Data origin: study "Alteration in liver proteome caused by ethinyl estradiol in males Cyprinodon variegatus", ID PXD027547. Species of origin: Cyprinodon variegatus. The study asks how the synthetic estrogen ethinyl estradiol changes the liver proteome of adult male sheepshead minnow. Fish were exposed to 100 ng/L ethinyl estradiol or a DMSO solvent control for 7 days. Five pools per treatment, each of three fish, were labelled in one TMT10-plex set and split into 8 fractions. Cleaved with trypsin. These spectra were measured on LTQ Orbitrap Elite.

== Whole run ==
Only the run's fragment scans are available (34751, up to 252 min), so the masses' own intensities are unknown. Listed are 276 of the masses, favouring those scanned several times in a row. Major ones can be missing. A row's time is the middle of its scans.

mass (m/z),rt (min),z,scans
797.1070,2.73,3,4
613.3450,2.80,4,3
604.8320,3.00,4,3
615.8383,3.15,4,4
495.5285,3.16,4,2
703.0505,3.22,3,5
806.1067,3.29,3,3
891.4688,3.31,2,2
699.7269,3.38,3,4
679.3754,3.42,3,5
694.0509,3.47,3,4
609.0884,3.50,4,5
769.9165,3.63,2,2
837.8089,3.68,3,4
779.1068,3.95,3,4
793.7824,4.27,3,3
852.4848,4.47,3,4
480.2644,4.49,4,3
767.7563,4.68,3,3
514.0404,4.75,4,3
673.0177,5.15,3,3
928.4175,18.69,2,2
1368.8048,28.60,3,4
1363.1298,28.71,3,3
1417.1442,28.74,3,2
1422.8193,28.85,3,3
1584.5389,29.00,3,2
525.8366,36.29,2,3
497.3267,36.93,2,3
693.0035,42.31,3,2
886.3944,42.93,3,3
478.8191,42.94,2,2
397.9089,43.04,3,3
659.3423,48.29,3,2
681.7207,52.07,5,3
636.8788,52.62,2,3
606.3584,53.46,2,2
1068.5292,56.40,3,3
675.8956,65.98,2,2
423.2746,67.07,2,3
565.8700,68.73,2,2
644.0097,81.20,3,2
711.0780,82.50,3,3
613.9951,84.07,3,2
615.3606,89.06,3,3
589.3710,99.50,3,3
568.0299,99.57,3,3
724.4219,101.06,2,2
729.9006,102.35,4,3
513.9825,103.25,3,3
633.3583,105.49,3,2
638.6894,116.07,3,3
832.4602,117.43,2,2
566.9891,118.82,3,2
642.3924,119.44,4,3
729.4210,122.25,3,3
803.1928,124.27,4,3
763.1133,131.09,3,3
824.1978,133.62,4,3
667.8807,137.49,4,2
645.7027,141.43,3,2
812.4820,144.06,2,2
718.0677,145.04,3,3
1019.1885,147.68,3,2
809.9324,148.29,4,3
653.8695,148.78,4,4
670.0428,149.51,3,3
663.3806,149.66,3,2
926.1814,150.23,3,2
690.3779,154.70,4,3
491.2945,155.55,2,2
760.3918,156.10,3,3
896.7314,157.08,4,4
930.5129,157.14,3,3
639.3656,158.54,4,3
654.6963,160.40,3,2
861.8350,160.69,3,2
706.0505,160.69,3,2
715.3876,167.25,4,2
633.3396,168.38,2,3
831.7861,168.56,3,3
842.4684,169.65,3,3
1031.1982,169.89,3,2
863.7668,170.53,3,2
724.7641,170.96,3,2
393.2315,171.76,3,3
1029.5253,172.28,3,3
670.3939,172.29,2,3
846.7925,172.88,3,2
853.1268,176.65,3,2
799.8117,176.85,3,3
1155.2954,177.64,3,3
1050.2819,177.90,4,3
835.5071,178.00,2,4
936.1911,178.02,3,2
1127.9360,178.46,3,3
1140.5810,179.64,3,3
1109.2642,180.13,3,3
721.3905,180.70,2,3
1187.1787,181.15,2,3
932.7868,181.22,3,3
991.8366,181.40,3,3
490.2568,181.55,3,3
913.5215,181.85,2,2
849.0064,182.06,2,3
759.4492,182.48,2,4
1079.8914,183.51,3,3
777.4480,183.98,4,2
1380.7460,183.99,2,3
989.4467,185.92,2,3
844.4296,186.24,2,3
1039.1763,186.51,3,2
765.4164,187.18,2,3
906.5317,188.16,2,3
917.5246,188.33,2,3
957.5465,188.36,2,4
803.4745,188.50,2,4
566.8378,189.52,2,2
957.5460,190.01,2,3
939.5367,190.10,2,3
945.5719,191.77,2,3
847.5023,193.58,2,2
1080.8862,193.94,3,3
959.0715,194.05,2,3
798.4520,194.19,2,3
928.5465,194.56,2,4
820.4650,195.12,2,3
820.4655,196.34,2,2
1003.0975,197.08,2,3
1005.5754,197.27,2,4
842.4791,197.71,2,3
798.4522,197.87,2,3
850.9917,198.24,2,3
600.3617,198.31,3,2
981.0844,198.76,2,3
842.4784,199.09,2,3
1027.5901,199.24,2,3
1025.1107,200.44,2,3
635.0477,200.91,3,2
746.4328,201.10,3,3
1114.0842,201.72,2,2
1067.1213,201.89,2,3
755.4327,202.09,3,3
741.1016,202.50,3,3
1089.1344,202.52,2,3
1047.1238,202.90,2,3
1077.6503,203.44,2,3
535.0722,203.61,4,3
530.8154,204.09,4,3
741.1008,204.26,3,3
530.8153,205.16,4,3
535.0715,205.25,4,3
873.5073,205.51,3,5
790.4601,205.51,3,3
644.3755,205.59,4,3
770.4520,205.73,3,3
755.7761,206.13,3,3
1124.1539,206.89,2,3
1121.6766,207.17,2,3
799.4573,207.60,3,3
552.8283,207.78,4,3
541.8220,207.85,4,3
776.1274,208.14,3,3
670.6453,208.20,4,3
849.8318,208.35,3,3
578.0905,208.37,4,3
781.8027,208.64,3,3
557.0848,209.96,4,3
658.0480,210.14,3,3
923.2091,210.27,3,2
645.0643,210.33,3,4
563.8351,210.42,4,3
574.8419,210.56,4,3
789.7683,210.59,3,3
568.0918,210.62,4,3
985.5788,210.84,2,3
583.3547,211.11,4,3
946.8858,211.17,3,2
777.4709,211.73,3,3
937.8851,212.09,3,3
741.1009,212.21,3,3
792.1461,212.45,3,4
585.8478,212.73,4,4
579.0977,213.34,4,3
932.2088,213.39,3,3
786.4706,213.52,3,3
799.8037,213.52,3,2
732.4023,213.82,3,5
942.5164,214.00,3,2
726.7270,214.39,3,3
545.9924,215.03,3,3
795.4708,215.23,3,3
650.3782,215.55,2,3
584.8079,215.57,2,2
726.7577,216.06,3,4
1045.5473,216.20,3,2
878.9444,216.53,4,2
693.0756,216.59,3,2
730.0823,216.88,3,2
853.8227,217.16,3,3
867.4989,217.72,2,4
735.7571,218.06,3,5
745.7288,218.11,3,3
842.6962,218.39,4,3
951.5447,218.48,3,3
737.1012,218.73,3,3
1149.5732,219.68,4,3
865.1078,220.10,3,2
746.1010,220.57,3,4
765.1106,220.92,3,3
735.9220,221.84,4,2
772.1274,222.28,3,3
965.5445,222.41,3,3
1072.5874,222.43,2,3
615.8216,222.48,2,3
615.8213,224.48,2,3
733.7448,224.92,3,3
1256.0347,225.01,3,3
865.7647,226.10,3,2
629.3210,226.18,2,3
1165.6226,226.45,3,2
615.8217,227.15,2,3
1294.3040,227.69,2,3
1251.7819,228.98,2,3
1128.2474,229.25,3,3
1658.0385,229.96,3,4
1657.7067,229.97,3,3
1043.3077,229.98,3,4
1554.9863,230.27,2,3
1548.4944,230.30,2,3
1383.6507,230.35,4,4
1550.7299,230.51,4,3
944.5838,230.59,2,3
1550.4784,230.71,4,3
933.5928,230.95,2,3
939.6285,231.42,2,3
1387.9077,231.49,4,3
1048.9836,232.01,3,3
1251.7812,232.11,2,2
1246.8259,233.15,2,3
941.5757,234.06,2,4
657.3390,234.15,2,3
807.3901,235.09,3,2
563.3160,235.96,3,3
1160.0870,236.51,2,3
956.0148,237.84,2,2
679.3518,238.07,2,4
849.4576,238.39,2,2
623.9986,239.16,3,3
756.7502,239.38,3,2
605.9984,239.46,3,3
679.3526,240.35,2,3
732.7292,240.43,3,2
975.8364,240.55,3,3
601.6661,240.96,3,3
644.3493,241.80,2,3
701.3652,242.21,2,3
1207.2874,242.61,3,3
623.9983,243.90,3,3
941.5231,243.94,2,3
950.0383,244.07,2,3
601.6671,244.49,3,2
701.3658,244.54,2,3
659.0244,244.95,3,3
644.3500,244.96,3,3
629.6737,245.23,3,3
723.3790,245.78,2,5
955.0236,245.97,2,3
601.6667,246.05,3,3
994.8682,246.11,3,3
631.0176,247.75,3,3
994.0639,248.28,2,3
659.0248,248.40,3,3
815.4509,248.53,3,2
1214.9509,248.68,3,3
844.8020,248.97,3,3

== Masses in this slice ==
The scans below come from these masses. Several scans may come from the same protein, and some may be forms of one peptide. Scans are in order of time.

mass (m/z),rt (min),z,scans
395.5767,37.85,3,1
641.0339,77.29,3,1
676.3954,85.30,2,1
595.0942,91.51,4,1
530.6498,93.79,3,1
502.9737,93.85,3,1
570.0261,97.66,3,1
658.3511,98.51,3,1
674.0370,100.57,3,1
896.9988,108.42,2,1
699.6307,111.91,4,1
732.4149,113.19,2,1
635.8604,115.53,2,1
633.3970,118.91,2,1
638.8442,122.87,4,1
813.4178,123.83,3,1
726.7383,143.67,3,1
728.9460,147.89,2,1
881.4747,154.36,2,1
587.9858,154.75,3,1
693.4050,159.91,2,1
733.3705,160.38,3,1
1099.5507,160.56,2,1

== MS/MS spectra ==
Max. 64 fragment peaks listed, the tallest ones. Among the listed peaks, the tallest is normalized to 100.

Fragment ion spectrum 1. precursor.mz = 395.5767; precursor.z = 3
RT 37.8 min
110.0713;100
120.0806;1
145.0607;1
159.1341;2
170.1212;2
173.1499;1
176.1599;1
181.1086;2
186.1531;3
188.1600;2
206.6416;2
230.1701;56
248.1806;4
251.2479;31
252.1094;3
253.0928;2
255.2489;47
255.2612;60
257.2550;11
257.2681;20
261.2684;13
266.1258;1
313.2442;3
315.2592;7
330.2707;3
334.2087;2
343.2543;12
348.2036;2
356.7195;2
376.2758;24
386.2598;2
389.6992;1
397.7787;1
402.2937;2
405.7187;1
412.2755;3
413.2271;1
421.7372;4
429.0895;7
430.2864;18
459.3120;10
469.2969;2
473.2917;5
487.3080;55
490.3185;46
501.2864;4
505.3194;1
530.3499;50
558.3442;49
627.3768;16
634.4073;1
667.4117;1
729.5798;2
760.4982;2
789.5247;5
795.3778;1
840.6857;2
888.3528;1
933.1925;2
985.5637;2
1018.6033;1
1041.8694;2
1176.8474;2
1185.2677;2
Annotated peaks: y1 +K[TMT6plex] (376.2758), y2 +N (490.3185), y3 +H (627.3768), y6^2 +SGA (421.7372), b1 +[TMT6plex]-I (343.2543), b2 +S (430.2864), b3 +G (487.3080), b4 +A (558.3442), b5^2 +H (348.2036), y2-17 (473.2917), y6-17^2 (413.2271), b2-18 (412.2755), b3-18 (469.2969), a1 (315.2592), a2 (402.2937), a3 (459.3120), a4 (530.3499), int SG (145.0607), int HN (252.1094), int GAH (266.1258), H immonium (110.0713), intact tag (230.1701)
Rank 1: [TMT6plex]-ISGAHNK[TMT6plex] [99%]
From: Macrophage migration inhibitory factor (A0A3Q2EGT6)

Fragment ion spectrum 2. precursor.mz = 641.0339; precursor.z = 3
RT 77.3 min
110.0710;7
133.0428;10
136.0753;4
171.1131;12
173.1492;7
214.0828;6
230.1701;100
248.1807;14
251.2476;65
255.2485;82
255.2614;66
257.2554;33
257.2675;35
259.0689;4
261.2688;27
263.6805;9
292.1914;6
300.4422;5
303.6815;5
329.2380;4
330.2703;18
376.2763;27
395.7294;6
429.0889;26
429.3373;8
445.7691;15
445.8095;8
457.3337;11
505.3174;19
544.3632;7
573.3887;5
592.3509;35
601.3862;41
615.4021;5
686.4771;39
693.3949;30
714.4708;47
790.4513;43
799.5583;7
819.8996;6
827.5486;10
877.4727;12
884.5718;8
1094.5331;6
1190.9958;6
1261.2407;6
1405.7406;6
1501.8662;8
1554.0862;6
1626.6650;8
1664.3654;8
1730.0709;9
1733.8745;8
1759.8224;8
Annotated peaks: y1 +K[TMT6plex] (376.2763), y2 +E (505.3174), y3 +S (592.3509), y4 +T (693.3949), y5 +P (790.4513), y5^2 (395.7294), y6 +S (877.4727), y8 +GC[Carbamidomethyl] (1094.5331), b2 +K[TMT6plex]V (457.3337), b3 +S (544.3632), b4 +G (601.3862), b5 +L (714.4708), b6 +L (827.5486), b7 +G (884.5718), b3-18^2 (263.6805), b4-18^2 (292.1914), a1 (330.2703), a2 (429.3373), a4 (573.3887), a5 (686.4771), a6 (799.5583), C(cam) immonium (133.0428), intact tag (230.1701)
Rank 1: K[TMT6plex]VSGLLGC[Carbamidomethyl]SPTSEK[TMT6plex] [95%]
From: Kynureninase (KYNU, A0A3Q2EKS6)

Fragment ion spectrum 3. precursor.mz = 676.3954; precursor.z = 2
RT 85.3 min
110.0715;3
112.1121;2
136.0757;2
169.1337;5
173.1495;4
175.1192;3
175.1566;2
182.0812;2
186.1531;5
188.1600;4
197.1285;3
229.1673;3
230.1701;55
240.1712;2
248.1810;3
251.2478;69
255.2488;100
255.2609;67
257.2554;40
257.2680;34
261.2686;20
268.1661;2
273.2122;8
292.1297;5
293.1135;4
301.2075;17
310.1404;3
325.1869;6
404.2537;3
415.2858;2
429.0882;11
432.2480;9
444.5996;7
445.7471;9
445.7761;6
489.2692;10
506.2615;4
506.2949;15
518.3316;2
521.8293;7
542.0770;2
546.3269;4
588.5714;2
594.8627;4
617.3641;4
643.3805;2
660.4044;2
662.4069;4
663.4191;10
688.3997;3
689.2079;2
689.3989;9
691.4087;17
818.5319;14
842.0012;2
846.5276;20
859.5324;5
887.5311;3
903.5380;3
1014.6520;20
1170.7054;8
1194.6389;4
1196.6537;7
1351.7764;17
Annotated peaks: y1 +Y (182.0812), y2 +Q (310.1404), y4 +PV (506.2615), b1 +[TMT6plex]-A (301.2075), b2 +M (432.2480), b3 +G (489.2692), b4 +K[TMT6plex] (846.5276), b6^2 +PV (521.8293), b7 +Q (1170.7054), y2-18 (292.1297), y2-17 (293.1135), a1 (273.2122), a2 (404.2537), a4 (818.5319), parent (1351.7764), Y immonium (136.0757), intact tag (230.1701)
Rank 1: [TMT6plex]-AMGK[TMT6plex]PVQY [75%]
From: Macrophage migration inhibitory factor (A0A3Q2EGT6), if the peptide is right

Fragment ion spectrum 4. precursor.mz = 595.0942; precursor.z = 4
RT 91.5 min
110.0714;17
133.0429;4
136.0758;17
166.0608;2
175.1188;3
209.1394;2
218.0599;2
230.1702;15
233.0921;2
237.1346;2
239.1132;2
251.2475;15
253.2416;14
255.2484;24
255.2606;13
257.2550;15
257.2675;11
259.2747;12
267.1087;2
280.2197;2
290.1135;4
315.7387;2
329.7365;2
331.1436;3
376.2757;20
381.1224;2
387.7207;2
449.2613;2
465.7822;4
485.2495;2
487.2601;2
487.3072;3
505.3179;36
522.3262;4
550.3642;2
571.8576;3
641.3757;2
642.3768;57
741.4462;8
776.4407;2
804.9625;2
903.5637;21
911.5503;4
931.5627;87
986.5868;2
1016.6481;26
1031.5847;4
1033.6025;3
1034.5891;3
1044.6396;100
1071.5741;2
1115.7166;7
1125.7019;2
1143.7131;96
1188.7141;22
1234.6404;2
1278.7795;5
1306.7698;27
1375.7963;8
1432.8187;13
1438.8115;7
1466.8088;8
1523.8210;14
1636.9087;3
Annotated peaks: y1 +K[TMT6plex] (376.2757), y2 +E (505.3179), y3 +H (642.3768), y4 +V (741.4462), y6 +GL (911.5503), y7 +C[Carbamidomethyl] (1071.5741), y8 +Y (1234.6404), b2^2 +[TMT6plex]-K[TMT6plex]A (329.7365), b5 +SGE (931.5627), b6 +I (1044.6396), b7 +V (1143.7131), b8 +Y (1306.7698), b9 +C[Carbamidomethyl] (1466.8088), b10 +G (1523.8210), b11 +L (1636.9087), y2-18 (487.3072), b7-18 (1125.7019), a5 (903.5637), a6 (1016.6481), a7 (1115.7166), a8 (1278.7795), a9 (1438.8115), int VH-28 (209.1394), int C[Carbamidomethyl]G (218.0599), int VH (237.1346), int HE-28 (239.1132), int HE (267.1087), int C[Carbamidomethyl]GL (331.1436), int YC[Carbamidomethyl]G (381.1224), H immonium (110.0714), C(cam) immonium (133.0429), Y immonium (136.0758), intact tag (230.1702)
Rank 1: [TMT6plex]-K[TMT6plex]ASGEIVYC[Carbamidomethyl]GLVHEK[TMT6plex] [99%]
From: 60S ribosomal protein L18a (A0A3Q2DED9)

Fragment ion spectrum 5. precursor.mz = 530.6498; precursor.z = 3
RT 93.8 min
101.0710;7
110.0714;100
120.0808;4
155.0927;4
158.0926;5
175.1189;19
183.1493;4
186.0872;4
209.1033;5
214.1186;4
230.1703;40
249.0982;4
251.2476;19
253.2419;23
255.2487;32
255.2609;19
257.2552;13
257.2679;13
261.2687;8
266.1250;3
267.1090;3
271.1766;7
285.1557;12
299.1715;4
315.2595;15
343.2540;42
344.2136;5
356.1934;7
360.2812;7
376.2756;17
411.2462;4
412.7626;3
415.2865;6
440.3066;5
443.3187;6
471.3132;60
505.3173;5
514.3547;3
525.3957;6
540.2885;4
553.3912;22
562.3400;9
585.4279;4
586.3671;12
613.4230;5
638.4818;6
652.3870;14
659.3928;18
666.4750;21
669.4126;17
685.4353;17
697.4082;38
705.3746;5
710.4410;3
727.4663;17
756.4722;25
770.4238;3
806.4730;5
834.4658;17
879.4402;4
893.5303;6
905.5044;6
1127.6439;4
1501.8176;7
Annotated peaks: y1 +R (175.1189), y5 (586.3671), y6 +V (685.4353), y7 +A (756.4722), y8 +H (893.5303), b1 +[TMT6plex]-I (343.2540), b2 +Q (471.3132), b4 +PE (697.4082), b5 +H (834.4658), b6 +A (905.5044), y1-17 (158.0926), y2-17 (271.1766), a1 (315.2595), a2 (443.3187), a4 (669.4126), a5 (806.4730), int NA (186.0872), int HA (209.1033), int VN (214.1186), int EH-18 (249.0982), int EH (267.1090), int AVN (285.1557), int NAL (299.1715), int AVNA (356.1934), Q immonium (101.0710), H immonium (110.0714), intact tag (230.1703)
Rank 1: [TMT6plex]-IQPEHAVNALIR [99%]
From: Si:ch211-201h21.5 (A0A3Q2DLR5)

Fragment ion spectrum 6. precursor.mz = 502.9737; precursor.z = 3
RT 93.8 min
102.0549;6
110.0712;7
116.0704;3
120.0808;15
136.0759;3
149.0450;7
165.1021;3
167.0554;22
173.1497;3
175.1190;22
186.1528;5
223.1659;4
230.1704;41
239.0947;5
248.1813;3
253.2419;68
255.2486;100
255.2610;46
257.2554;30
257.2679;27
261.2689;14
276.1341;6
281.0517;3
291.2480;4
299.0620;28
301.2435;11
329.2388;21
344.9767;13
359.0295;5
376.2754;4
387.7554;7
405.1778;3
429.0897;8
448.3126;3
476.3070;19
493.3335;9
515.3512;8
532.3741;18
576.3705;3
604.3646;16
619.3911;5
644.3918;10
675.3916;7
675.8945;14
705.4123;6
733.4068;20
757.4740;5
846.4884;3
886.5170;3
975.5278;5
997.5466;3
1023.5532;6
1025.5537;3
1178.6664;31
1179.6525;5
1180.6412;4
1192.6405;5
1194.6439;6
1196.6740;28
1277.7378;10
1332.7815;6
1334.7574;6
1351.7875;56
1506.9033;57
Annotated peaks: y1 +R (175.1190), y2 +K[TMT6plex] (532.3741), y4^2 +LE (387.7554), y7 +FQE (1178.6664), b1 +[TMT6plex]-V (329.2388), b2 +F (476.3070), b3 +Q (604.3646), b4 +E (733.4068), b5 +L (846.4884), b6 +E (975.5278), b7 +K[TMT6plex] (1332.7815), y2-17 (515.3512), y3-17 (644.3918), y4-17 (757.4740), y5-17 (886.5170), a1 (301.2435), a2 (448.3126), a3 (576.3705), a4 (705.4123), parent (1506.9033), int FQE (405.1778), E immonium (102.0549), F immonium (120.0808), intact tag (230.1704)
Rank 1: [TMT6plex]-VFQELEK[TMT6plex]R [99%]
From: Kynureninase (KYNU, A0A3Q2EKS6)

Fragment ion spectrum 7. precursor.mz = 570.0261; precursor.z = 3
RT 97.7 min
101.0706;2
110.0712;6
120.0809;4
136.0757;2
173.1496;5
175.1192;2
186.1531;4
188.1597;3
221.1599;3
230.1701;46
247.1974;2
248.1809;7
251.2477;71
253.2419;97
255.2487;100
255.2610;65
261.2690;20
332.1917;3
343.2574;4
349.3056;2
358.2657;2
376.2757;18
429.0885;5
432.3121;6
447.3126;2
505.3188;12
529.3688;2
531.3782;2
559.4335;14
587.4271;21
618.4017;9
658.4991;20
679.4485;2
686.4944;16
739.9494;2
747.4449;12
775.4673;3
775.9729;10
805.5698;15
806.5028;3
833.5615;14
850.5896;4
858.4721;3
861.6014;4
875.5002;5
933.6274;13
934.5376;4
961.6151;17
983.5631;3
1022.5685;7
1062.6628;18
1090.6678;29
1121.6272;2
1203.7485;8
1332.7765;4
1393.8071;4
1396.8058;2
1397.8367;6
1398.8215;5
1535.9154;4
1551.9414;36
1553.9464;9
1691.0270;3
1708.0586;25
Annotated peaks: y1 +K[TMT6plex] (376.2757), y2 +E (505.3188), y3 +L (618.4017), y4 +E (747.4449), y5 +Q (875.5002), y6 +F (1022.5685), y7 +V (1121.6272), b1 +[TMT6plex]-K[TMT6plex] (587.4271), b2 +V (686.4944), b3 +F (833.5615), b4 +Q (961.6151), b5 +E (1090.6678), b6 +L (1203.7485), b7 +E (1332.7765), y1-18 (358.2657), y5-17 (858.4721), a1 (559.4335), a2 (658.4991), a3 (805.5698), a4 (933.6274), a5 (1062.6628), parent (1708.0586), Q immonium (101.0706), F immonium (120.0809), intact tag (230.1701)
Rank 1: [TMT6plex]-K[TMT6plex]VFQELEK[TMT6plex] [99%]
From: Kynureninase (KYNU, A0A3Q2EKS6)

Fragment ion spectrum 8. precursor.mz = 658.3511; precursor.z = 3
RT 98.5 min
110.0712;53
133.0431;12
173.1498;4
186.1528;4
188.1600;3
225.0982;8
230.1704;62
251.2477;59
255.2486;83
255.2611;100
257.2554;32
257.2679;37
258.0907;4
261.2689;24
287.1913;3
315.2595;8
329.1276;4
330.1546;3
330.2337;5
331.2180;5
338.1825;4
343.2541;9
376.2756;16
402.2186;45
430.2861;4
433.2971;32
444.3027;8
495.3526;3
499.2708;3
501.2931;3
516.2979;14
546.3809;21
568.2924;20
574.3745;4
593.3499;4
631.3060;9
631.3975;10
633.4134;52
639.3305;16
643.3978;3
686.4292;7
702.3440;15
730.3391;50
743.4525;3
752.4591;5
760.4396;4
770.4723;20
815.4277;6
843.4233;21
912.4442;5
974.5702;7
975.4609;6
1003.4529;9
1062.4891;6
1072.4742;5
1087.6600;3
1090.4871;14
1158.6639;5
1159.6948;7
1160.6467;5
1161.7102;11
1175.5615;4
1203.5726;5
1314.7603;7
Annotated peaks: y1 +K[TMT6plex] (376.2756), y2 +G (433.2971), y3 +I (546.3809), y4 +S (633.4134), y5 +H (770.4723), b1 +[TMT6plex]-G (287.1913), b2 +D (402.2186), b3 +P (499.2708), b5 +C[Carbamidomethyl]A (730.3391), b6 +L (843.4233), b7 +C[Carbamidomethyl] (1003.4529), b8 +S (1090.4871), b9 +L (1203.5726), y5-18 (752.4591), b8-18 (1072.4742), a5 (702.3440), a6 (815.4277), a7 (975.4609), a8 (1062.4891), int PC[Carbamidomethyl]A (329.1276), int SLH (338.1825), H immonium (110.0712), C(cam) immonium (133.0431), intact tag (230.1704)
Rank 1: [TMT6plex]-GDPC[Carbamidomethyl]ALC[Carbamidomethyl]SLHSIGK[TMT6plex] [99%]
From: Macrophage migration inhibitory factor (A0A3Q2EGT6)
Likely interfering peptide: [TMT6plex]-ITLEGPTK[TMT6plex] (2+), giving b2 (444.3027), y3 (574.3745), y4 (631.3975), b4 (686.4292), b5 (743.4525), y5 (760.4396), y7 (974.5702)

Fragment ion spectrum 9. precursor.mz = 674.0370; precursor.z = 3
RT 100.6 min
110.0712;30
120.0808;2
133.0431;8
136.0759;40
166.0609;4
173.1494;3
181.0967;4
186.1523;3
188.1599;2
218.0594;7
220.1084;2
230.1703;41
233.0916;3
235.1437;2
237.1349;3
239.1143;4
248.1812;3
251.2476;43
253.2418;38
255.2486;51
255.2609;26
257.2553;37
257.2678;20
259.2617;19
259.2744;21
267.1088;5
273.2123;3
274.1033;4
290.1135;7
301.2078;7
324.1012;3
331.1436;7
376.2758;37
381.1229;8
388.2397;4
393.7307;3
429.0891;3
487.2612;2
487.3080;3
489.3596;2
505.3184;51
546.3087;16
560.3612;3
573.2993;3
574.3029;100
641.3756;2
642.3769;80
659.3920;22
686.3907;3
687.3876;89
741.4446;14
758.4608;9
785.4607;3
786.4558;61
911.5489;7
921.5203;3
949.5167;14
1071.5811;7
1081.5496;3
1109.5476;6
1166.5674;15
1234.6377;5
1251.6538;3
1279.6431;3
Against scan 4, this peptide measures about 357.26 Da lighter. The peaks in common include scan 4's y1, y2, y3, y4, y6, y7 and y8. Shifted by that mass: that scan's b5 to 574.3029 (b4 here), b6 to 687.3876 (b5 here), b7 to 786.4558 (b6 here), b8 to 949.5167 (b7 here), b9 to 1109.5476 (b8 here).
Annotated peaks: y1 +K[TMT6plex] (376.2758), y2 +E (505.3184), y3 +H (642.3769), y4 +V (741.4446), y6 +GL (911.5489), y7 +C[Carbamidomethyl] (1071.5811), y8 +Y (1234.6377), b1 +[TMT6plex]-A (301.2078), b2 +S (388.2397), b4 +GE (574.3029), b5 +I (687.3876), b6 +V (786.4558), b7 +Y (949.5167), b8 +C[Carbamidomethyl] (1109.5476), b9 +G (1166.5674), b10 +L (1279.6431), y2-18 (487.3080), a1 (273.2123), a4 (546.3087), a5 (659.3920), a6 (758.4608), a7 (921.5203), a8 (1081.5496), a10 (1251.6538), int C[Carbamidomethyl]G (218.0594), int VH (237.1349), int HE-28 (239.1143), int HE (267.1088), int SGE (274.1033), int YC[Carbamidomethyl] (324.1012), int C[Carbamidomethyl]GL (331.1436), int YC[Carbamidomethyl]G (381.1229), H immonium (110.0712), C(cam) immonium (133.0431), Y immonium (136.0759), intact tag (230.1703)
Rank 1: [TMT6plex]-ASGEIVYC[Carbamidomethyl]GLVHEK[TMT6plex] [99%]
From: 60S ribosomal protein L18a (A0A3Q2DED9)

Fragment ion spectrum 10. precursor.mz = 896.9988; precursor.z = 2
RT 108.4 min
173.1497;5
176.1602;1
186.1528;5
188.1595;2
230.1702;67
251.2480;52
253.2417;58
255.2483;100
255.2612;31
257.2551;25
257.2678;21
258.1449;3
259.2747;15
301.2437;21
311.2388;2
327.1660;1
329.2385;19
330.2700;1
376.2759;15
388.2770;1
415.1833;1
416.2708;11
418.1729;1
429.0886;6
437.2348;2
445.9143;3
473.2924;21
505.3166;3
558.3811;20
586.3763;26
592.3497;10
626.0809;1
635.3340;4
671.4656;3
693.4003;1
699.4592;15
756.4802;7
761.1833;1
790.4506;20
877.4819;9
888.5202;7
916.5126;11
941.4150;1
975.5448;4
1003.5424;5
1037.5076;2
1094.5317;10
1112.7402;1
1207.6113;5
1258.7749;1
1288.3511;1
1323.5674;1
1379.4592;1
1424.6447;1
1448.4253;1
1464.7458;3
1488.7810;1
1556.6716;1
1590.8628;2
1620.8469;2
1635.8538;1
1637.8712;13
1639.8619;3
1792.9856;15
Against scan 2, this peptide measures about 128.10 Da lighter. Recurring here: that scan's y1, y2, y3, y4, y5, y6 and y8. Shifted by that mass: scan 2's b2 to 329.2385 (b1 here), b3 to 416.2708 (b2 here), b4 to 473.2924 (b3 here), b5 to 586.3763 (b4 here), b6 to 699.4592 (b5 here).
Annotated peaks: y1 +K[TMT6plex] (376.2759), y2 +E (505.3166), y3 +S (592.3497), y4 +T (693.4003), y5 +P (790.4506), y6 +S (877.4819), y7 +C[Carbamidomethyl] (1037.5076), y8 +G (1094.5317), y9 +L (1207.6113), y12 +SGL (1464.7458), b1 +[TMT6plex]-V (329.2385), b2 +S (416.2708), b3 +G (473.2924), b4 +L (586.3763), b5 +L (699.4592), b6 +G (756.4802), b7 +C[Carbamidomethyl] (916.5126), b8 +S (1003.5424), a1 (301.2437), a2 (388.2770), a4 (558.3811), a5 (671.4656), a7 (888.5202), a8 (975.5448), parent (1792.9856), int SGL (258.1449), int PTSE (415.1833), int LGC[Carbamidomethyl]S (418.1729), intact tag (230.1702)
Rank 1: [TMT6plex]-VSGLLGC[Carbamidomethyl]SPTSEK[TMT6plex] [99%]
From: Kynureninase (KYNU, A0A3Q2EKS6)

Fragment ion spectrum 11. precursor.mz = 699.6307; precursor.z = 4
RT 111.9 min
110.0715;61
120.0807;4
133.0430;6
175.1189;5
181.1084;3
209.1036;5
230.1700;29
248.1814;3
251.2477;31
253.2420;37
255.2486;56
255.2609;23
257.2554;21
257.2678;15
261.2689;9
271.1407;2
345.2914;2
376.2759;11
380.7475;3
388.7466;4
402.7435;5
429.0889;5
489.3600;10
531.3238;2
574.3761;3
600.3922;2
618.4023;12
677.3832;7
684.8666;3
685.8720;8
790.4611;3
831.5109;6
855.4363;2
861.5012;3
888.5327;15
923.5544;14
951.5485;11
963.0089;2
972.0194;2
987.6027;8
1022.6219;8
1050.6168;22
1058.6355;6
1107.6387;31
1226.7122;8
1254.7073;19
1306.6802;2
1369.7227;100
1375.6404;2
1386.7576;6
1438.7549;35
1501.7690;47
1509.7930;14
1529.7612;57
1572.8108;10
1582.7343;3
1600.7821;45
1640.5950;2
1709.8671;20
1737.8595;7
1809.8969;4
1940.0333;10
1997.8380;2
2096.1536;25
Annotated peaks: y1 +K[TMT6plex] (376.2759), y2 +L (489.3600), y3 +E (618.4023), y5 +NV (831.5109), y6 +G (888.5327), y7 +V (987.6027), y8 +A (1058.6355), b3^2 +[TMT6plex]-K[TMT6plex]GC[Carbamidomethyl] (402.7435), b4 +F (951.5485), b5 +V (1050.6168), b6 +G (1107.6387), b7 +F (1254.7073), b8 +D (1369.7227), b9 +C[Carbamidomethyl] (1529.7612), b11 +AH (1737.8595), y3-18 (600.3922), a4 (923.5544), a5 (1022.6219), a7 (1226.7122), a9 (1501.7690), a11 (1709.8671), int AH-28 (181.1084), int AH (209.1036), int VGN (271.1407), H immonium (110.0715), F immonium (120.0807), C(cam) immonium (133.0430), intact tag (230.1700)
Rank 1: [TMT6plex]-K[TMT6plex]GC[Carbamidomethyl]FVGFDC[Carbamidomethyl]AHAVGNVELK[TMT6plex] [99%]
From: Kynureninase (KYNU, A0A3Q2EKS6)

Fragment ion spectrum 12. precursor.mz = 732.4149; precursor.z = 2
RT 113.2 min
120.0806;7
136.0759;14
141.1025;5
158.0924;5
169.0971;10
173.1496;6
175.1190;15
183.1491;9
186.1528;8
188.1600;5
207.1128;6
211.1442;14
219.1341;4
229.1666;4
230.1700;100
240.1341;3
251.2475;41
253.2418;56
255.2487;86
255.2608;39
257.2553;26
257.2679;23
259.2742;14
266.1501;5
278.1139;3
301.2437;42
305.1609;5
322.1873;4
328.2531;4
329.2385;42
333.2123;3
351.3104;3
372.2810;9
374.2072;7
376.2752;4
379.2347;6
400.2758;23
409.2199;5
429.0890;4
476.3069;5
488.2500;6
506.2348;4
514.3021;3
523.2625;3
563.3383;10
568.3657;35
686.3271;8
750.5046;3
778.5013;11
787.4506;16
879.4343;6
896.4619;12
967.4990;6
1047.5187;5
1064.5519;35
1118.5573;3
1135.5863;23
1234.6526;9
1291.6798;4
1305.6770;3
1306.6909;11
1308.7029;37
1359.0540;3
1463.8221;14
Annotated peaks: y1 +R (175.1190), y2 +F (322.1873), y3 +S (409.2199), y4 +N (523.2625), y5 +Y (686.3271), y7 +PL (896.4619), y8 +A (967.4990), y9 +P (1064.5519), y10 +A (1135.5863), b1 +[TMT6plex]-V (329.2385), b2 +A (400.2758), b4 +PA (568.3657), b6 +PL (778.5013), y1-17 (158.0924), y2-17 (305.1609), y4-17 (506.2348), y7-17 (879.4343), y9-17 (1047.5187), y10-17 (1118.5573), a1 (301.2437), a2 (372.2810), a6 (750.5046), parent (1463.8221), int APA (240.1341), int PAP (266.1501), int PLY (374.2072), int PAPL (379.2347), int PLYN (488.2500), F immonium (120.0806), Y immonium (136.0759), intact tag (230.1700)
Rank 1: [TMT6plex]-VAPAPLYNSFR [99%]
From: Kynureninase (KYNU, A0A3Q2EKS6)

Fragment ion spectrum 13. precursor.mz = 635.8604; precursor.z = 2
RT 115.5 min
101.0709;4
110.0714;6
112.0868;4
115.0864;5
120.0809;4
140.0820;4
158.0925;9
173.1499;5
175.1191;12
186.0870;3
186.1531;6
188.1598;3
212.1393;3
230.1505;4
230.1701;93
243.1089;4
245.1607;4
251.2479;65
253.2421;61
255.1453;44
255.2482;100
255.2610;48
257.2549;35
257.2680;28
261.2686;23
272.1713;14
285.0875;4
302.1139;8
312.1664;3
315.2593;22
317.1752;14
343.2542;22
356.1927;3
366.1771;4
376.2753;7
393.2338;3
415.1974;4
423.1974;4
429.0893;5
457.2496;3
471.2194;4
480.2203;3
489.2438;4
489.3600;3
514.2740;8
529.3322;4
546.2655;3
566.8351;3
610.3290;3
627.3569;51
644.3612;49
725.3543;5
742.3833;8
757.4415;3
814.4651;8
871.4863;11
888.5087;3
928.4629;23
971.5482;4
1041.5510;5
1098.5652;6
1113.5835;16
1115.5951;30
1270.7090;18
Annotated peaks: y1 +R (175.1191), y2 +P (272.1713), y4 +GQ (457.2496), y5 +G (514.2740), y6 +I (627.3569), y7 +D (742.3833), y8 +W (928.4629), b1 +[TMT6plex]-I (343.2542), b2 +W (529.3322), b3 +D (644.3612), b4 +I (757.4415), b5 +G (814.4651), b6 +G (871.4863), y1-17 (158.0925), y2-17 (255.1453), y6-17 (610.3290), y7-17 (725.3543), a1 (315.2593), parent (1270.7090), int GGQ (243.1089), int IGGQ (356.1927), int WDI (415.1974), Q immonium (101.0709), R-17 immonium (112.0868), intact tag (230.1701)
Rank 1: [TMT6plex]-IWDIGGQPR [99%]
From: ADP-ribosylation factor-like 8Ba (A0A3Q2EFU4)

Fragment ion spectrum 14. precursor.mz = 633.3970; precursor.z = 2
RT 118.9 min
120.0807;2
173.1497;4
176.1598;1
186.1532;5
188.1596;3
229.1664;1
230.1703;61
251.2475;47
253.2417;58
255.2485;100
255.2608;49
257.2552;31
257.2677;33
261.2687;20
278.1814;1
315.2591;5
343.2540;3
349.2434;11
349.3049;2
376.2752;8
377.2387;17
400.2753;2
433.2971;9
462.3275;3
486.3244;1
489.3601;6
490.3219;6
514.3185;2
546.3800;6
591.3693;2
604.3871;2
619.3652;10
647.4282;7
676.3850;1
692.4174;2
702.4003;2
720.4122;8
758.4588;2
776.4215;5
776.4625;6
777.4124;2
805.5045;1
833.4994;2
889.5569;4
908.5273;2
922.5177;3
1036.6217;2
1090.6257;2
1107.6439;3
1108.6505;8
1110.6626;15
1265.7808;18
Annotated peaks: y1 +K[TMT6plex] (376.2752), y2 +G (433.2971), y3 +L (546.3800), y4 +T (647.4282), y6 +IE (889.5569), b1 +[TMT6plex]-F (377.2387), b2 +I (490.3219), b3 +E (619.3652), b4 +T (720.4122), b5 +L (833.4994), y5-18 (758.4588), b4-18 (702.4003), a1 (349.2434), a2 (462.3275), a3 (591.3693), a4 (692.4174), a5 (805.5045), parent (1265.7808), F immonium (120.0807), intact tag (230.1703)
Rank 1: [TMT6plex]-FIETLGK[TMT6plex] [98%]
From: Kynureninase (KYNU, A0A3Q2EKS6)

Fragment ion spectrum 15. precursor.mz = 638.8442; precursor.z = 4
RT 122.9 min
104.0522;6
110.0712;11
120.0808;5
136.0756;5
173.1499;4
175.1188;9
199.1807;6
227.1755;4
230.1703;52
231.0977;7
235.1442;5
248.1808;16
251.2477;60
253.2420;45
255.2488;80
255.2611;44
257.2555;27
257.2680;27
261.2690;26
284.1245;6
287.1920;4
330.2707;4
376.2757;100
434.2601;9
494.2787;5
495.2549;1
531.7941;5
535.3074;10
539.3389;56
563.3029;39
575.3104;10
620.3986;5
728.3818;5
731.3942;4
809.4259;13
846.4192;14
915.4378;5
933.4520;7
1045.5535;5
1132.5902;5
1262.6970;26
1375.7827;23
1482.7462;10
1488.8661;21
Annotated peaks: y1 +R (175.1188), y7 (809.4259), y9^2 +PR (531.7941), y10^2 +S (575.3104), y11 +L (1262.6970), y12 +L (1375.7827), y13 +L (1488.8661), b1 +[TMT6plex]-G (287.1920), b2 +F (434.2601), b3 +E (563.3029), b5 +PA (731.3942), b6 +D (846.4192), b7 +S (933.4520), y9-17 (1045.5535), y10-17 (1132.5902), b7-18 (915.4378), a3 (535.3074), int PAD (284.1245), M immonium (104.0522), H immonium (110.0712), F immonium (120.0808), intact tag (230.1703)
Rank 1: [TMT6plex]-GFEPADSMLLLSPRPGEHTLR [99%]
From: Kynureninase (KYNU, A0A3Q2EKS6)

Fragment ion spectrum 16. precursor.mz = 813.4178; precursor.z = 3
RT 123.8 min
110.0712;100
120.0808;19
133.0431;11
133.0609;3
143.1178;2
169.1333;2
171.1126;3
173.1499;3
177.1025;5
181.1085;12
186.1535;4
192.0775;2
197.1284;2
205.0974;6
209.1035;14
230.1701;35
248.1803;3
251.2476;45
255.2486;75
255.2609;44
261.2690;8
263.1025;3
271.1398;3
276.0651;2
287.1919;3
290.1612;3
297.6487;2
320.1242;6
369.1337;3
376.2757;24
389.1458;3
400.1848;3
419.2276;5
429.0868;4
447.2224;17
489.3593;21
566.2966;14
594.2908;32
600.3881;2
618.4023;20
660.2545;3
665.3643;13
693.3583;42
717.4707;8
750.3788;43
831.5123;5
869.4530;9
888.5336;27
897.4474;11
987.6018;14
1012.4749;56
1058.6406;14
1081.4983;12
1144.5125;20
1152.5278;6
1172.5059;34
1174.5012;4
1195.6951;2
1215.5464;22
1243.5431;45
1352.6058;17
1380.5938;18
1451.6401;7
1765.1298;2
Against scan 11, the neutral mass is about 357.26 Da lighter. Recurring here: scan 11's y1, y2, y3, y5, y6, y7 and y8. Moved by the same mass: that scan's b4 to 594.2908 (b3 here), b5 to 693.3583 (b4 here), b6 to 750.3788 (b5 here), b7 to 897.4474 (b6 here), b8 to 1012.4749 (b7 here).
Annotated peaks: y1 +K[TMT6plex] (376.2757), y2 +L (489.3593), y3 +E (618.4023), y4 +V (717.4707), y5 +N (831.5123), y6 +G (888.5336), y7 +V (987.6018), y8 +A (1058.6406), y9 +H (1195.6951), b1 +[TMT6plex]-G (287.1919), b2 +C[Carbamidomethyl] (447.2224), b3 +F (594.2908), b4 +V (693.3583), b5 +G (750.3788), b6 +F (897.4474), b7 +D (1012.4749), b8 +C[Carbamidomethyl] (1172.5059), b9 +A (1243.5431), b10 +H (1380.5938), b11 +A (1451.6401), y3-18 (600.3881), a2 (419.2276), a3 (566.2966), a4 (665.3643), a6 (869.4530), a8 (1144.5125), a9 (1215.5464), a10 (1352.6058), int AV-28 (143.1178), int AV (171.1126), int GF-28 (177.1025), int AH-28 (181.1085), int GF (205.0974), int AH (209.1035), int FD (263.1025), int VGN (271.1398), int DC[Carbamidomethyl] (276.0651), int GFD (320.1242), int C[Carbamidomethyl]AH (369.1337), int GNVE (400.1848), H immonium (110.0712), F immonium (120.0808), C(cam) immonium (133.0431), intact tag (230.1701)
Rank 1: [TMT6plex]-GC[Carbamidomethyl]FVGFDC[Carbamidomethyl]AHAVGNVELK[TMT6plex] [99%]
From: Kynureninase (KYNU, A0A3Q2EKS6)

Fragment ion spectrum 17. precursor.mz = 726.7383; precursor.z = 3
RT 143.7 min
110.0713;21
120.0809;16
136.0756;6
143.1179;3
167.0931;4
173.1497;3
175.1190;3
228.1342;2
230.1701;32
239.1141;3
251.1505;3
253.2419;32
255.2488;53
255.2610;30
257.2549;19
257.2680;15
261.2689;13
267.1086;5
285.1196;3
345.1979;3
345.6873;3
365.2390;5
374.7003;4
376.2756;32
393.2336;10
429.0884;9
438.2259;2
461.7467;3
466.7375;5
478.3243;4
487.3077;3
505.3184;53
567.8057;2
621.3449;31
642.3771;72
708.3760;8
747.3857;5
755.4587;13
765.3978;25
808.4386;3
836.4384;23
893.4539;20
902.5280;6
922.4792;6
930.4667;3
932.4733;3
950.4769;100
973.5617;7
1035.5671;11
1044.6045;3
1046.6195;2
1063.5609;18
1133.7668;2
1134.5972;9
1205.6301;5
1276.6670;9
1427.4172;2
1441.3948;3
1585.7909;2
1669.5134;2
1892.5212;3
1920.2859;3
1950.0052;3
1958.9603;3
Annotated peaks: y1 +K[TMT6plex] (376.2756), y2 +E (505.3184), y3 +H (642.3771), y4 +I (755.4587), y5 +F (902.5280), y6 +A (973.5617), y7 +A (1044.6045), b1 +[TMT6plex]-Y (393.2336), b3 +LN[Deamidated] (621.3449), b4 +S (708.3760), b5 +G (765.3978), b6 +A (836.4384), b7 +G (893.4539), b8 +G (950.4769), b9 +L (1063.5609), b10 +A (1134.5972), b11 +A (1205.6301), b12 +A (1276.6670), y2-18 (487.3077), b5-18 (747.3857), b8-18 (932.4733), a1 (365.2390), a2 (478.3243), a6 (808.4386), a8 (922.4792), a9 (1035.5671), int GGL (228.1342), int HE-28 (239.1141), int IH (251.1505), int HE (267.1086), H immonium (110.0713), F immonium (120.0809), Y immonium (136.0756), intact tag (230.1701)
Rank 1: [TMT6plex]-YLN[Deamidated]SGAGGLAAAFIHEK[TMT6plex] [98%]
From: Kynureninase (KYNU, A0A3Q2EKS6)

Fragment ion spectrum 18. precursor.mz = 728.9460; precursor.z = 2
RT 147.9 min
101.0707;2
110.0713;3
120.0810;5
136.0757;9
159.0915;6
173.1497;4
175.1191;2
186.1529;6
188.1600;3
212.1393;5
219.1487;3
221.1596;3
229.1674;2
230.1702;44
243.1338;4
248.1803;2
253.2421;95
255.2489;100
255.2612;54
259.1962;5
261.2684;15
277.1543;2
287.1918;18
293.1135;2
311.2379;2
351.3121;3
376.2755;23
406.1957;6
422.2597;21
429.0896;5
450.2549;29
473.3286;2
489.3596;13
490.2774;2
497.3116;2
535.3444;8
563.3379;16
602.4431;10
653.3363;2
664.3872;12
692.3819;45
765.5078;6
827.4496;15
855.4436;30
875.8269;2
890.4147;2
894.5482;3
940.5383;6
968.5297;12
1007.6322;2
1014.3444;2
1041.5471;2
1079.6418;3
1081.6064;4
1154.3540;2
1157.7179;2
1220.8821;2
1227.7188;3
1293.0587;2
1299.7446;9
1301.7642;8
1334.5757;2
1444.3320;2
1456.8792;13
Annotated peaks: y1 +K[TMT6plex] (376.2755), y2 +I (489.3596), y3 +L (602.4431), y4 +Y (765.5078), y5 +E (894.5482), y6 +L (1007.6322), b1 +[TMT6plex]-G (287.1918), b2 +Y (450.2549), b3 +L (563.3379), b4 +E (692.3819), b5 +Y (855.4436), b6 +L (968.5297), b7 +I (1081.6064), a1 (259.1962), a2 (422.2597), a3 (535.3444), a4 (664.3872), a5 (827.4496), a6 (940.5383), parent (1456.8792), int YLE (406.1957), Y immonium (136.0757), intact tag (230.1702)
Rank 1: [TMT6plex]-GYLEYLIK[TMT6plex] [99%]
From: Kynureninase (KYNU, A0A3Q2EKS6)

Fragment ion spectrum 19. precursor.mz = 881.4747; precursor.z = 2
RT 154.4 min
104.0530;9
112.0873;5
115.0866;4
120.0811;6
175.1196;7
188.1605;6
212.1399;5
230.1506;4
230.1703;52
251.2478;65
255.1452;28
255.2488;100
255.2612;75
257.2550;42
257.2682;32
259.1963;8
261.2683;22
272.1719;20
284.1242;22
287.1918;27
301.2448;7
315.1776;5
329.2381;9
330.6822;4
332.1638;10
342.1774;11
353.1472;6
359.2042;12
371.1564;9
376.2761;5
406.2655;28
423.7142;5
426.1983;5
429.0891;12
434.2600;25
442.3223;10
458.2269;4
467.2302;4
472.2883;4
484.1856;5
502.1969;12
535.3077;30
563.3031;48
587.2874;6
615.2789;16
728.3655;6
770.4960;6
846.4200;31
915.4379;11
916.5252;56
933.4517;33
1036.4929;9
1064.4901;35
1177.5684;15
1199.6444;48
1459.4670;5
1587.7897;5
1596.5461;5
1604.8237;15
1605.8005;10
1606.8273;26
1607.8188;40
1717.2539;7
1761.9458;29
Relative to scan 15, the neutral mass is about 790.41 Da lighter. Recurring here: that scan's b1, b2, b3, b6, b7 and y1. Moved by the same mass: scan 15's y11 to 472.2883 (y4 here).
Annotated peaks: y1 +R (175.1196), y2 +P (272.1719), y3 +S (359.2042), y4 +L (472.2883), y8 (916.5252), y11 +PAD (1199.6444), b1 +[TMT6plex]-G (287.1918), b2 +F (434.2600), b3 +E (563.3031), b6 +PAD (846.4200), b7 +S (933.4517), b8 +M (1064.4901), b9 +L (1177.5684), y2-17 (255.1452), y3-17 (342.1774), b7-18 (915.4379), a1 (259.1963), a2 (406.2655), a3 (535.3077), a8 (1036.4929), parent (1761.9458), int PAD (284.1242), int SML (332.1638), int PADS (371.1564), int PADSM (502.1969), int PADSML (615.2789), M immonium (104.0530), R-17 immonium (112.0873), F immonium (120.0811), intact tag (230.1703)
Rank 1: [TMT6plex]-GFEPADSMLLLSPR [99%]
From: Kynureninase (KYNU, A0A3Q2EKS6)

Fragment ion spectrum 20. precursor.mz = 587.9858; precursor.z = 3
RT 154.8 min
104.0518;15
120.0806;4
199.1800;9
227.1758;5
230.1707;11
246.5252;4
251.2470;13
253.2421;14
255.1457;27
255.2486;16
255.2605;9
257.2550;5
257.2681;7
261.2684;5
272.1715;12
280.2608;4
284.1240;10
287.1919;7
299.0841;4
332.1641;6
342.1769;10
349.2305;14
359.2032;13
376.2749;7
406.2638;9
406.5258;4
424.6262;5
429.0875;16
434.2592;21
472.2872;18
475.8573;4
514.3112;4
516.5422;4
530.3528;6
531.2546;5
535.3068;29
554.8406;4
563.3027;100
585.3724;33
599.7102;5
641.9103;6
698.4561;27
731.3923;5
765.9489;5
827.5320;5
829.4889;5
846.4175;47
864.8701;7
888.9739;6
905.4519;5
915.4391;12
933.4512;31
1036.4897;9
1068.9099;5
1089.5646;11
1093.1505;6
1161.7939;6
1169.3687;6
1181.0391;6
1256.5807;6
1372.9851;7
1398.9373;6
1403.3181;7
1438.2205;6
Same neutral mass as scan 19, in a different charge state and at about the same time. The peaks in common include that scan's b1, b2, b3, b6, b7, y2, y3 and y4.
Annotated peaks: y2 +PR (272.1715), y3 +S (359.2032), y4 +L (472.2872), y5 +L (585.3724), y6 +L (698.4561), y7 +M (829.4889), b1 +[TMT6plex]-G (287.1919), b2 +F (434.2592), b3 +E (563.3027), b5 +PA (731.3923), b6 +D (846.4175), b7 +S (933.4512), y2-17 (255.1457), y3-17 (342.1769), b7-18 (915.4391), a2 (406.2638), a3 (535.3068), a7 (905.4519), int LL-28 (199.1800), int LL (227.1758), int PAD (284.1240), int SML (332.1641), M immonium (104.0518), F immonium (120.0806), intact tag (230.1707)
Rank 1: [TMT6plex]-GFEPADSMLLLSPR [99%]
From: Kynureninase (KYNU, A0A3Q2EKS6)

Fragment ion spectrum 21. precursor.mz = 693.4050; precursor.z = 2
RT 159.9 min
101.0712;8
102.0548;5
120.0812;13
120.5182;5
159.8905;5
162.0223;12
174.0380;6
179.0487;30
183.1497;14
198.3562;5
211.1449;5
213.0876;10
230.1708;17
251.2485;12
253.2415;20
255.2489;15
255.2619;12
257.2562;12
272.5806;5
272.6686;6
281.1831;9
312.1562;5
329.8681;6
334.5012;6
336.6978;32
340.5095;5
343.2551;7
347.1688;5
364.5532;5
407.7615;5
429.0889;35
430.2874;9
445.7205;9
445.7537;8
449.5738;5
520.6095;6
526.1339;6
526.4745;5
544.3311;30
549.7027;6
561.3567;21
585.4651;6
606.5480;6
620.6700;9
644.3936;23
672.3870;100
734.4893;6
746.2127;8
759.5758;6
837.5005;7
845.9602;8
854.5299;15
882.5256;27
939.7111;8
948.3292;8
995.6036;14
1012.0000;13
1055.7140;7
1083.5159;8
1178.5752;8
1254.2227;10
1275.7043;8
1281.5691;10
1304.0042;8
Annotated peaks: y1 +C[Carbamidomethyl] (179.0487), b1 +[TMT6plex]-L (343.2551), b2 +S (430.2874), b3 +N (544.3311), b4 +Q (672.3870), b6 +PI (882.5256), b7 +L (995.6036), a4 (644.3936), a6 (854.5299), Q immonium (101.0712), intact tag (230.1708)
Rank 1: [TMT6plex]-LSNQPILLVC[Carbamidomethyl] [99%]
From: Kynureninase (KYNU, A0A3Q2EKS6)

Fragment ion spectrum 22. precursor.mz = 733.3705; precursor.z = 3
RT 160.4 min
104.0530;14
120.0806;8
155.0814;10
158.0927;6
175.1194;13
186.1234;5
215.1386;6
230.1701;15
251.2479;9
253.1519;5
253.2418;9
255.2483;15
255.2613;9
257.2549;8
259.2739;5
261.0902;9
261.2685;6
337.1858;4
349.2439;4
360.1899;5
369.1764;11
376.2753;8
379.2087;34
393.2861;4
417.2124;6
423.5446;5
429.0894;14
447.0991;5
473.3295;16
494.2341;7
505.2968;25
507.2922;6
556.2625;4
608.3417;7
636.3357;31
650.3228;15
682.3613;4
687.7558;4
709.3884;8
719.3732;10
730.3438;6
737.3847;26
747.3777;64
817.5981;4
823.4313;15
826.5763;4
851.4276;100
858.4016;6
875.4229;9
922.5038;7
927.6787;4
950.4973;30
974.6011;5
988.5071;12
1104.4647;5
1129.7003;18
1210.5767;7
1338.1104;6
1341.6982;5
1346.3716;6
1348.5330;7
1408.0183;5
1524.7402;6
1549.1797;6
Annotated peaks: y1 +R (175.1194), y3 +GF (379.2087), y4 +N[Deamidated] (494.2341), y6 +GV (650.3228), y7 +P (747.3777), b2 +[TMT6plex]-FQ (505.2968), b3 +M (636.3357), b4 +T (737.3847), b5 +N (851.4276), b6 +V (950.4973), b8 +ME (1210.5767), y1-17 (158.0927), y7-17 (730.3438), y8-17 (858.4016), b4-18 (719.3732), a1 (349.2439), a3 (608.3417), a4 (709.3884), a5 (823.4313), a6 (922.5038), int PG (155.0814), int ME (261.0902), int PGVN[Deamidated] (369.1764), M immonium (104.0530), F immonium (120.0806), intact tag (230.1701)
Rank 1: [TMT6plex]-FQMTNVMELQPGVN[Deamidated]GFR [99%]
From: Kynureninase (KYNU, A0A3Q2EKS6)

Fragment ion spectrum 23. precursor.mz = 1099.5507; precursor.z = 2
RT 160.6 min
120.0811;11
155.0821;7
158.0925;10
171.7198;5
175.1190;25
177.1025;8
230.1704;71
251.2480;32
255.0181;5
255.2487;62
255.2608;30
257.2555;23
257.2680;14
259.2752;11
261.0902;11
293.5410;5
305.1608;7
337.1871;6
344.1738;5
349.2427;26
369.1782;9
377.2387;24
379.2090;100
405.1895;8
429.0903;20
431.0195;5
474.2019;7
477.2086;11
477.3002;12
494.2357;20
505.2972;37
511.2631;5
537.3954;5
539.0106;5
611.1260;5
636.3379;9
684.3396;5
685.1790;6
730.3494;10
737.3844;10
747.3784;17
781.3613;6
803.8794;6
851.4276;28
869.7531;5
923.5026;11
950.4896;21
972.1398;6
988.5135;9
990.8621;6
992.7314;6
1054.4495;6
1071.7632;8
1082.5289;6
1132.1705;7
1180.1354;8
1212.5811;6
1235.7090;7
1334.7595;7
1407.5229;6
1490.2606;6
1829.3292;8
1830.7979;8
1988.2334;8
Same neutral mass as scan 22, at another charge and at about the same time. Shared peaks include that scan's b3, b4, b5, b6, y1, y3, y4 and y7.
Annotated peaks: y1 +R (175.1190), y3 +GF (379.2090), y4 +N[Deamidated] (494.2357), y7 +PGV (747.3784), y9 +LQ (988.5135), b1 +[TMT6plex]-F (377.2387), b2 +Q (505.2972), b3 +M (636.3379), b4 +T (737.3844), b5 +N (851.4276), b6 +V (950.4896), y1-17 (158.0925), y2-17 (305.1608), y4-17 (477.2086), y7-17 (730.3494), a1 (349.2427), a2 (477.3002), int PG (155.0821), int ME (261.0902), int PGVN[Deamidated] (369.1782), int NVME (474.2019), F immonium (120.0811), intact tag (230.1704)
Rank 1: [TMT6plex]-FQMTNVMELQPGVN[Deamidated]GFR [99%]
From: Kynureninase (KYNU, A0A3Q2EKS6)

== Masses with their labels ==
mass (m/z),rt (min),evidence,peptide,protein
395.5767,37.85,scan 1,[TMT6plex]-ISGAHNK[TMT6plex],Macrophage migration inhibitory factor (A0A3Q2EGT6)
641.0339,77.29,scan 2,K[TMT6plex]VSGLLGC[Carbamidomethyl]SPTSEK[TMT6plex],KYNU
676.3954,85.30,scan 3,[TMT6plex]-AMGK[TMT6plex]PVQY (uncertain),"Macrophage migration inhibitory factor (A0A3Q2EGT6), if the peptide is right"
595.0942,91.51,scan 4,[TMT6plex]-K[TMT6plex]ASGEIVYC[Carbamidomethyl]GLVHEK[TMT6plex],60S ribosomal protein L18a (A0A3Q2DED9)
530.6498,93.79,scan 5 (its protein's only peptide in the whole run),[TMT6plex]-IQPEHAVNALIR,Si:ch211-201h21.5 (A0A3Q2DLR5) (rests on one peptide)
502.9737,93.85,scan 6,[TMT6plex]-VFQELEK[TMT6plex]R,KYNU
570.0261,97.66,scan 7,[TMT6plex]-K[TMT6plex]VFQELEK[TMT6plex],KYNU
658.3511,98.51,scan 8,[TMT6plex]-GDPC[Carbamidomethyl]ALC[Carbamidomethyl]SLHSIGK[TMT6plex],Macrophage migration inhibitory factor (A0A3Q2EGT6)
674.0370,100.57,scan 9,[TMT6plex]-ASGEIVYC[Carbamidomethyl]GLVHEK[TMT6plex],60S ribosomal protein L18a (A0A3Q2DED9)
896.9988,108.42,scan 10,[TMT6plex]-VSGLLGC[Carbamidomethyl]SPTSEK[TMT6plex],KYNU
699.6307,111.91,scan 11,[TMT6plex]-K[TMT6plex]GC[Carbamidomethyl]FVGFDC[Carbamidomethyl]AHAVGNVELK[TMT6plex],KYNU
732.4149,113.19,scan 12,[TMT6plex]-VAPAPLYNSFR,KYNU
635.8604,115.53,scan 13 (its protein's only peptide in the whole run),[TMT6plex]-IWDIGGQPR,ADP-ribosylation factor-like 8Ba (A0A3Q2EFU4) (rests on one peptide)
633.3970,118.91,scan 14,[TMT6plex]-FIETLGK[TMT6plex],KYNU
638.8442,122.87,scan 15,[TMT6plex]-GFEPADSMLLLSPRPGEHTLR,KYNU
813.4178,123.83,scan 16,[TMT6plex]-GC[Carbamidomethyl]FVGFDC[Carbamidomethyl]AHAVGNVELK[TMT6plex],KYNU
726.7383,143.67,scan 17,[TMT6plex]-YLN[Deamidated]SGAGGLAAAFIHEK[TMT6plex],KYNU
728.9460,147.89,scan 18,[TMT6plex]-GYLEYLIK[TMT6plex],KYNU
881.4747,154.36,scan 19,[TMT6plex]-GFEPADSMLLLSPR,KYNU
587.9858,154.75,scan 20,[TMT6plex]-GFEPADSMLLLSPR,KYNU
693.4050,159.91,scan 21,[TMT6plex]-LSNQPILLVC[Carbamidomethyl],KYNU
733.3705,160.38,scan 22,[TMT6plex]-FQMTNVMELQPGVN[Deamidated]GFR,KYNU
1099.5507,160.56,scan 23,[TMT6plex]-FQMTNVMELQPGVN[Deamidated]GFR,KYNU

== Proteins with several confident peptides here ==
- Scans 1 and 8: 2 peptides of Macrophage migration inhibitory factor (A0A3Q2EGT6). These scans cover residues 54-74 of its 115 residues. Scan 3 may belong here too.
- Scans 2, 6, 7, 10, 11, 12, 14, 15, 16, 17, 18, 19, 20, 21, 22 and 23: 14 peptides of Kynureninase (KYNU, A0A3Q2EKS6). These scans cover residues 15-28, 180-200, 243-261, 277-293, 314-340, 366-373, 413-421, 435-445 and 450-456 of its 463 residues.
- Scans 4 and 9: 2 peptides of 60S ribosomal protein L18a (A0A3Q2DED9). These scans cover residues 56-70 of its 176 residues.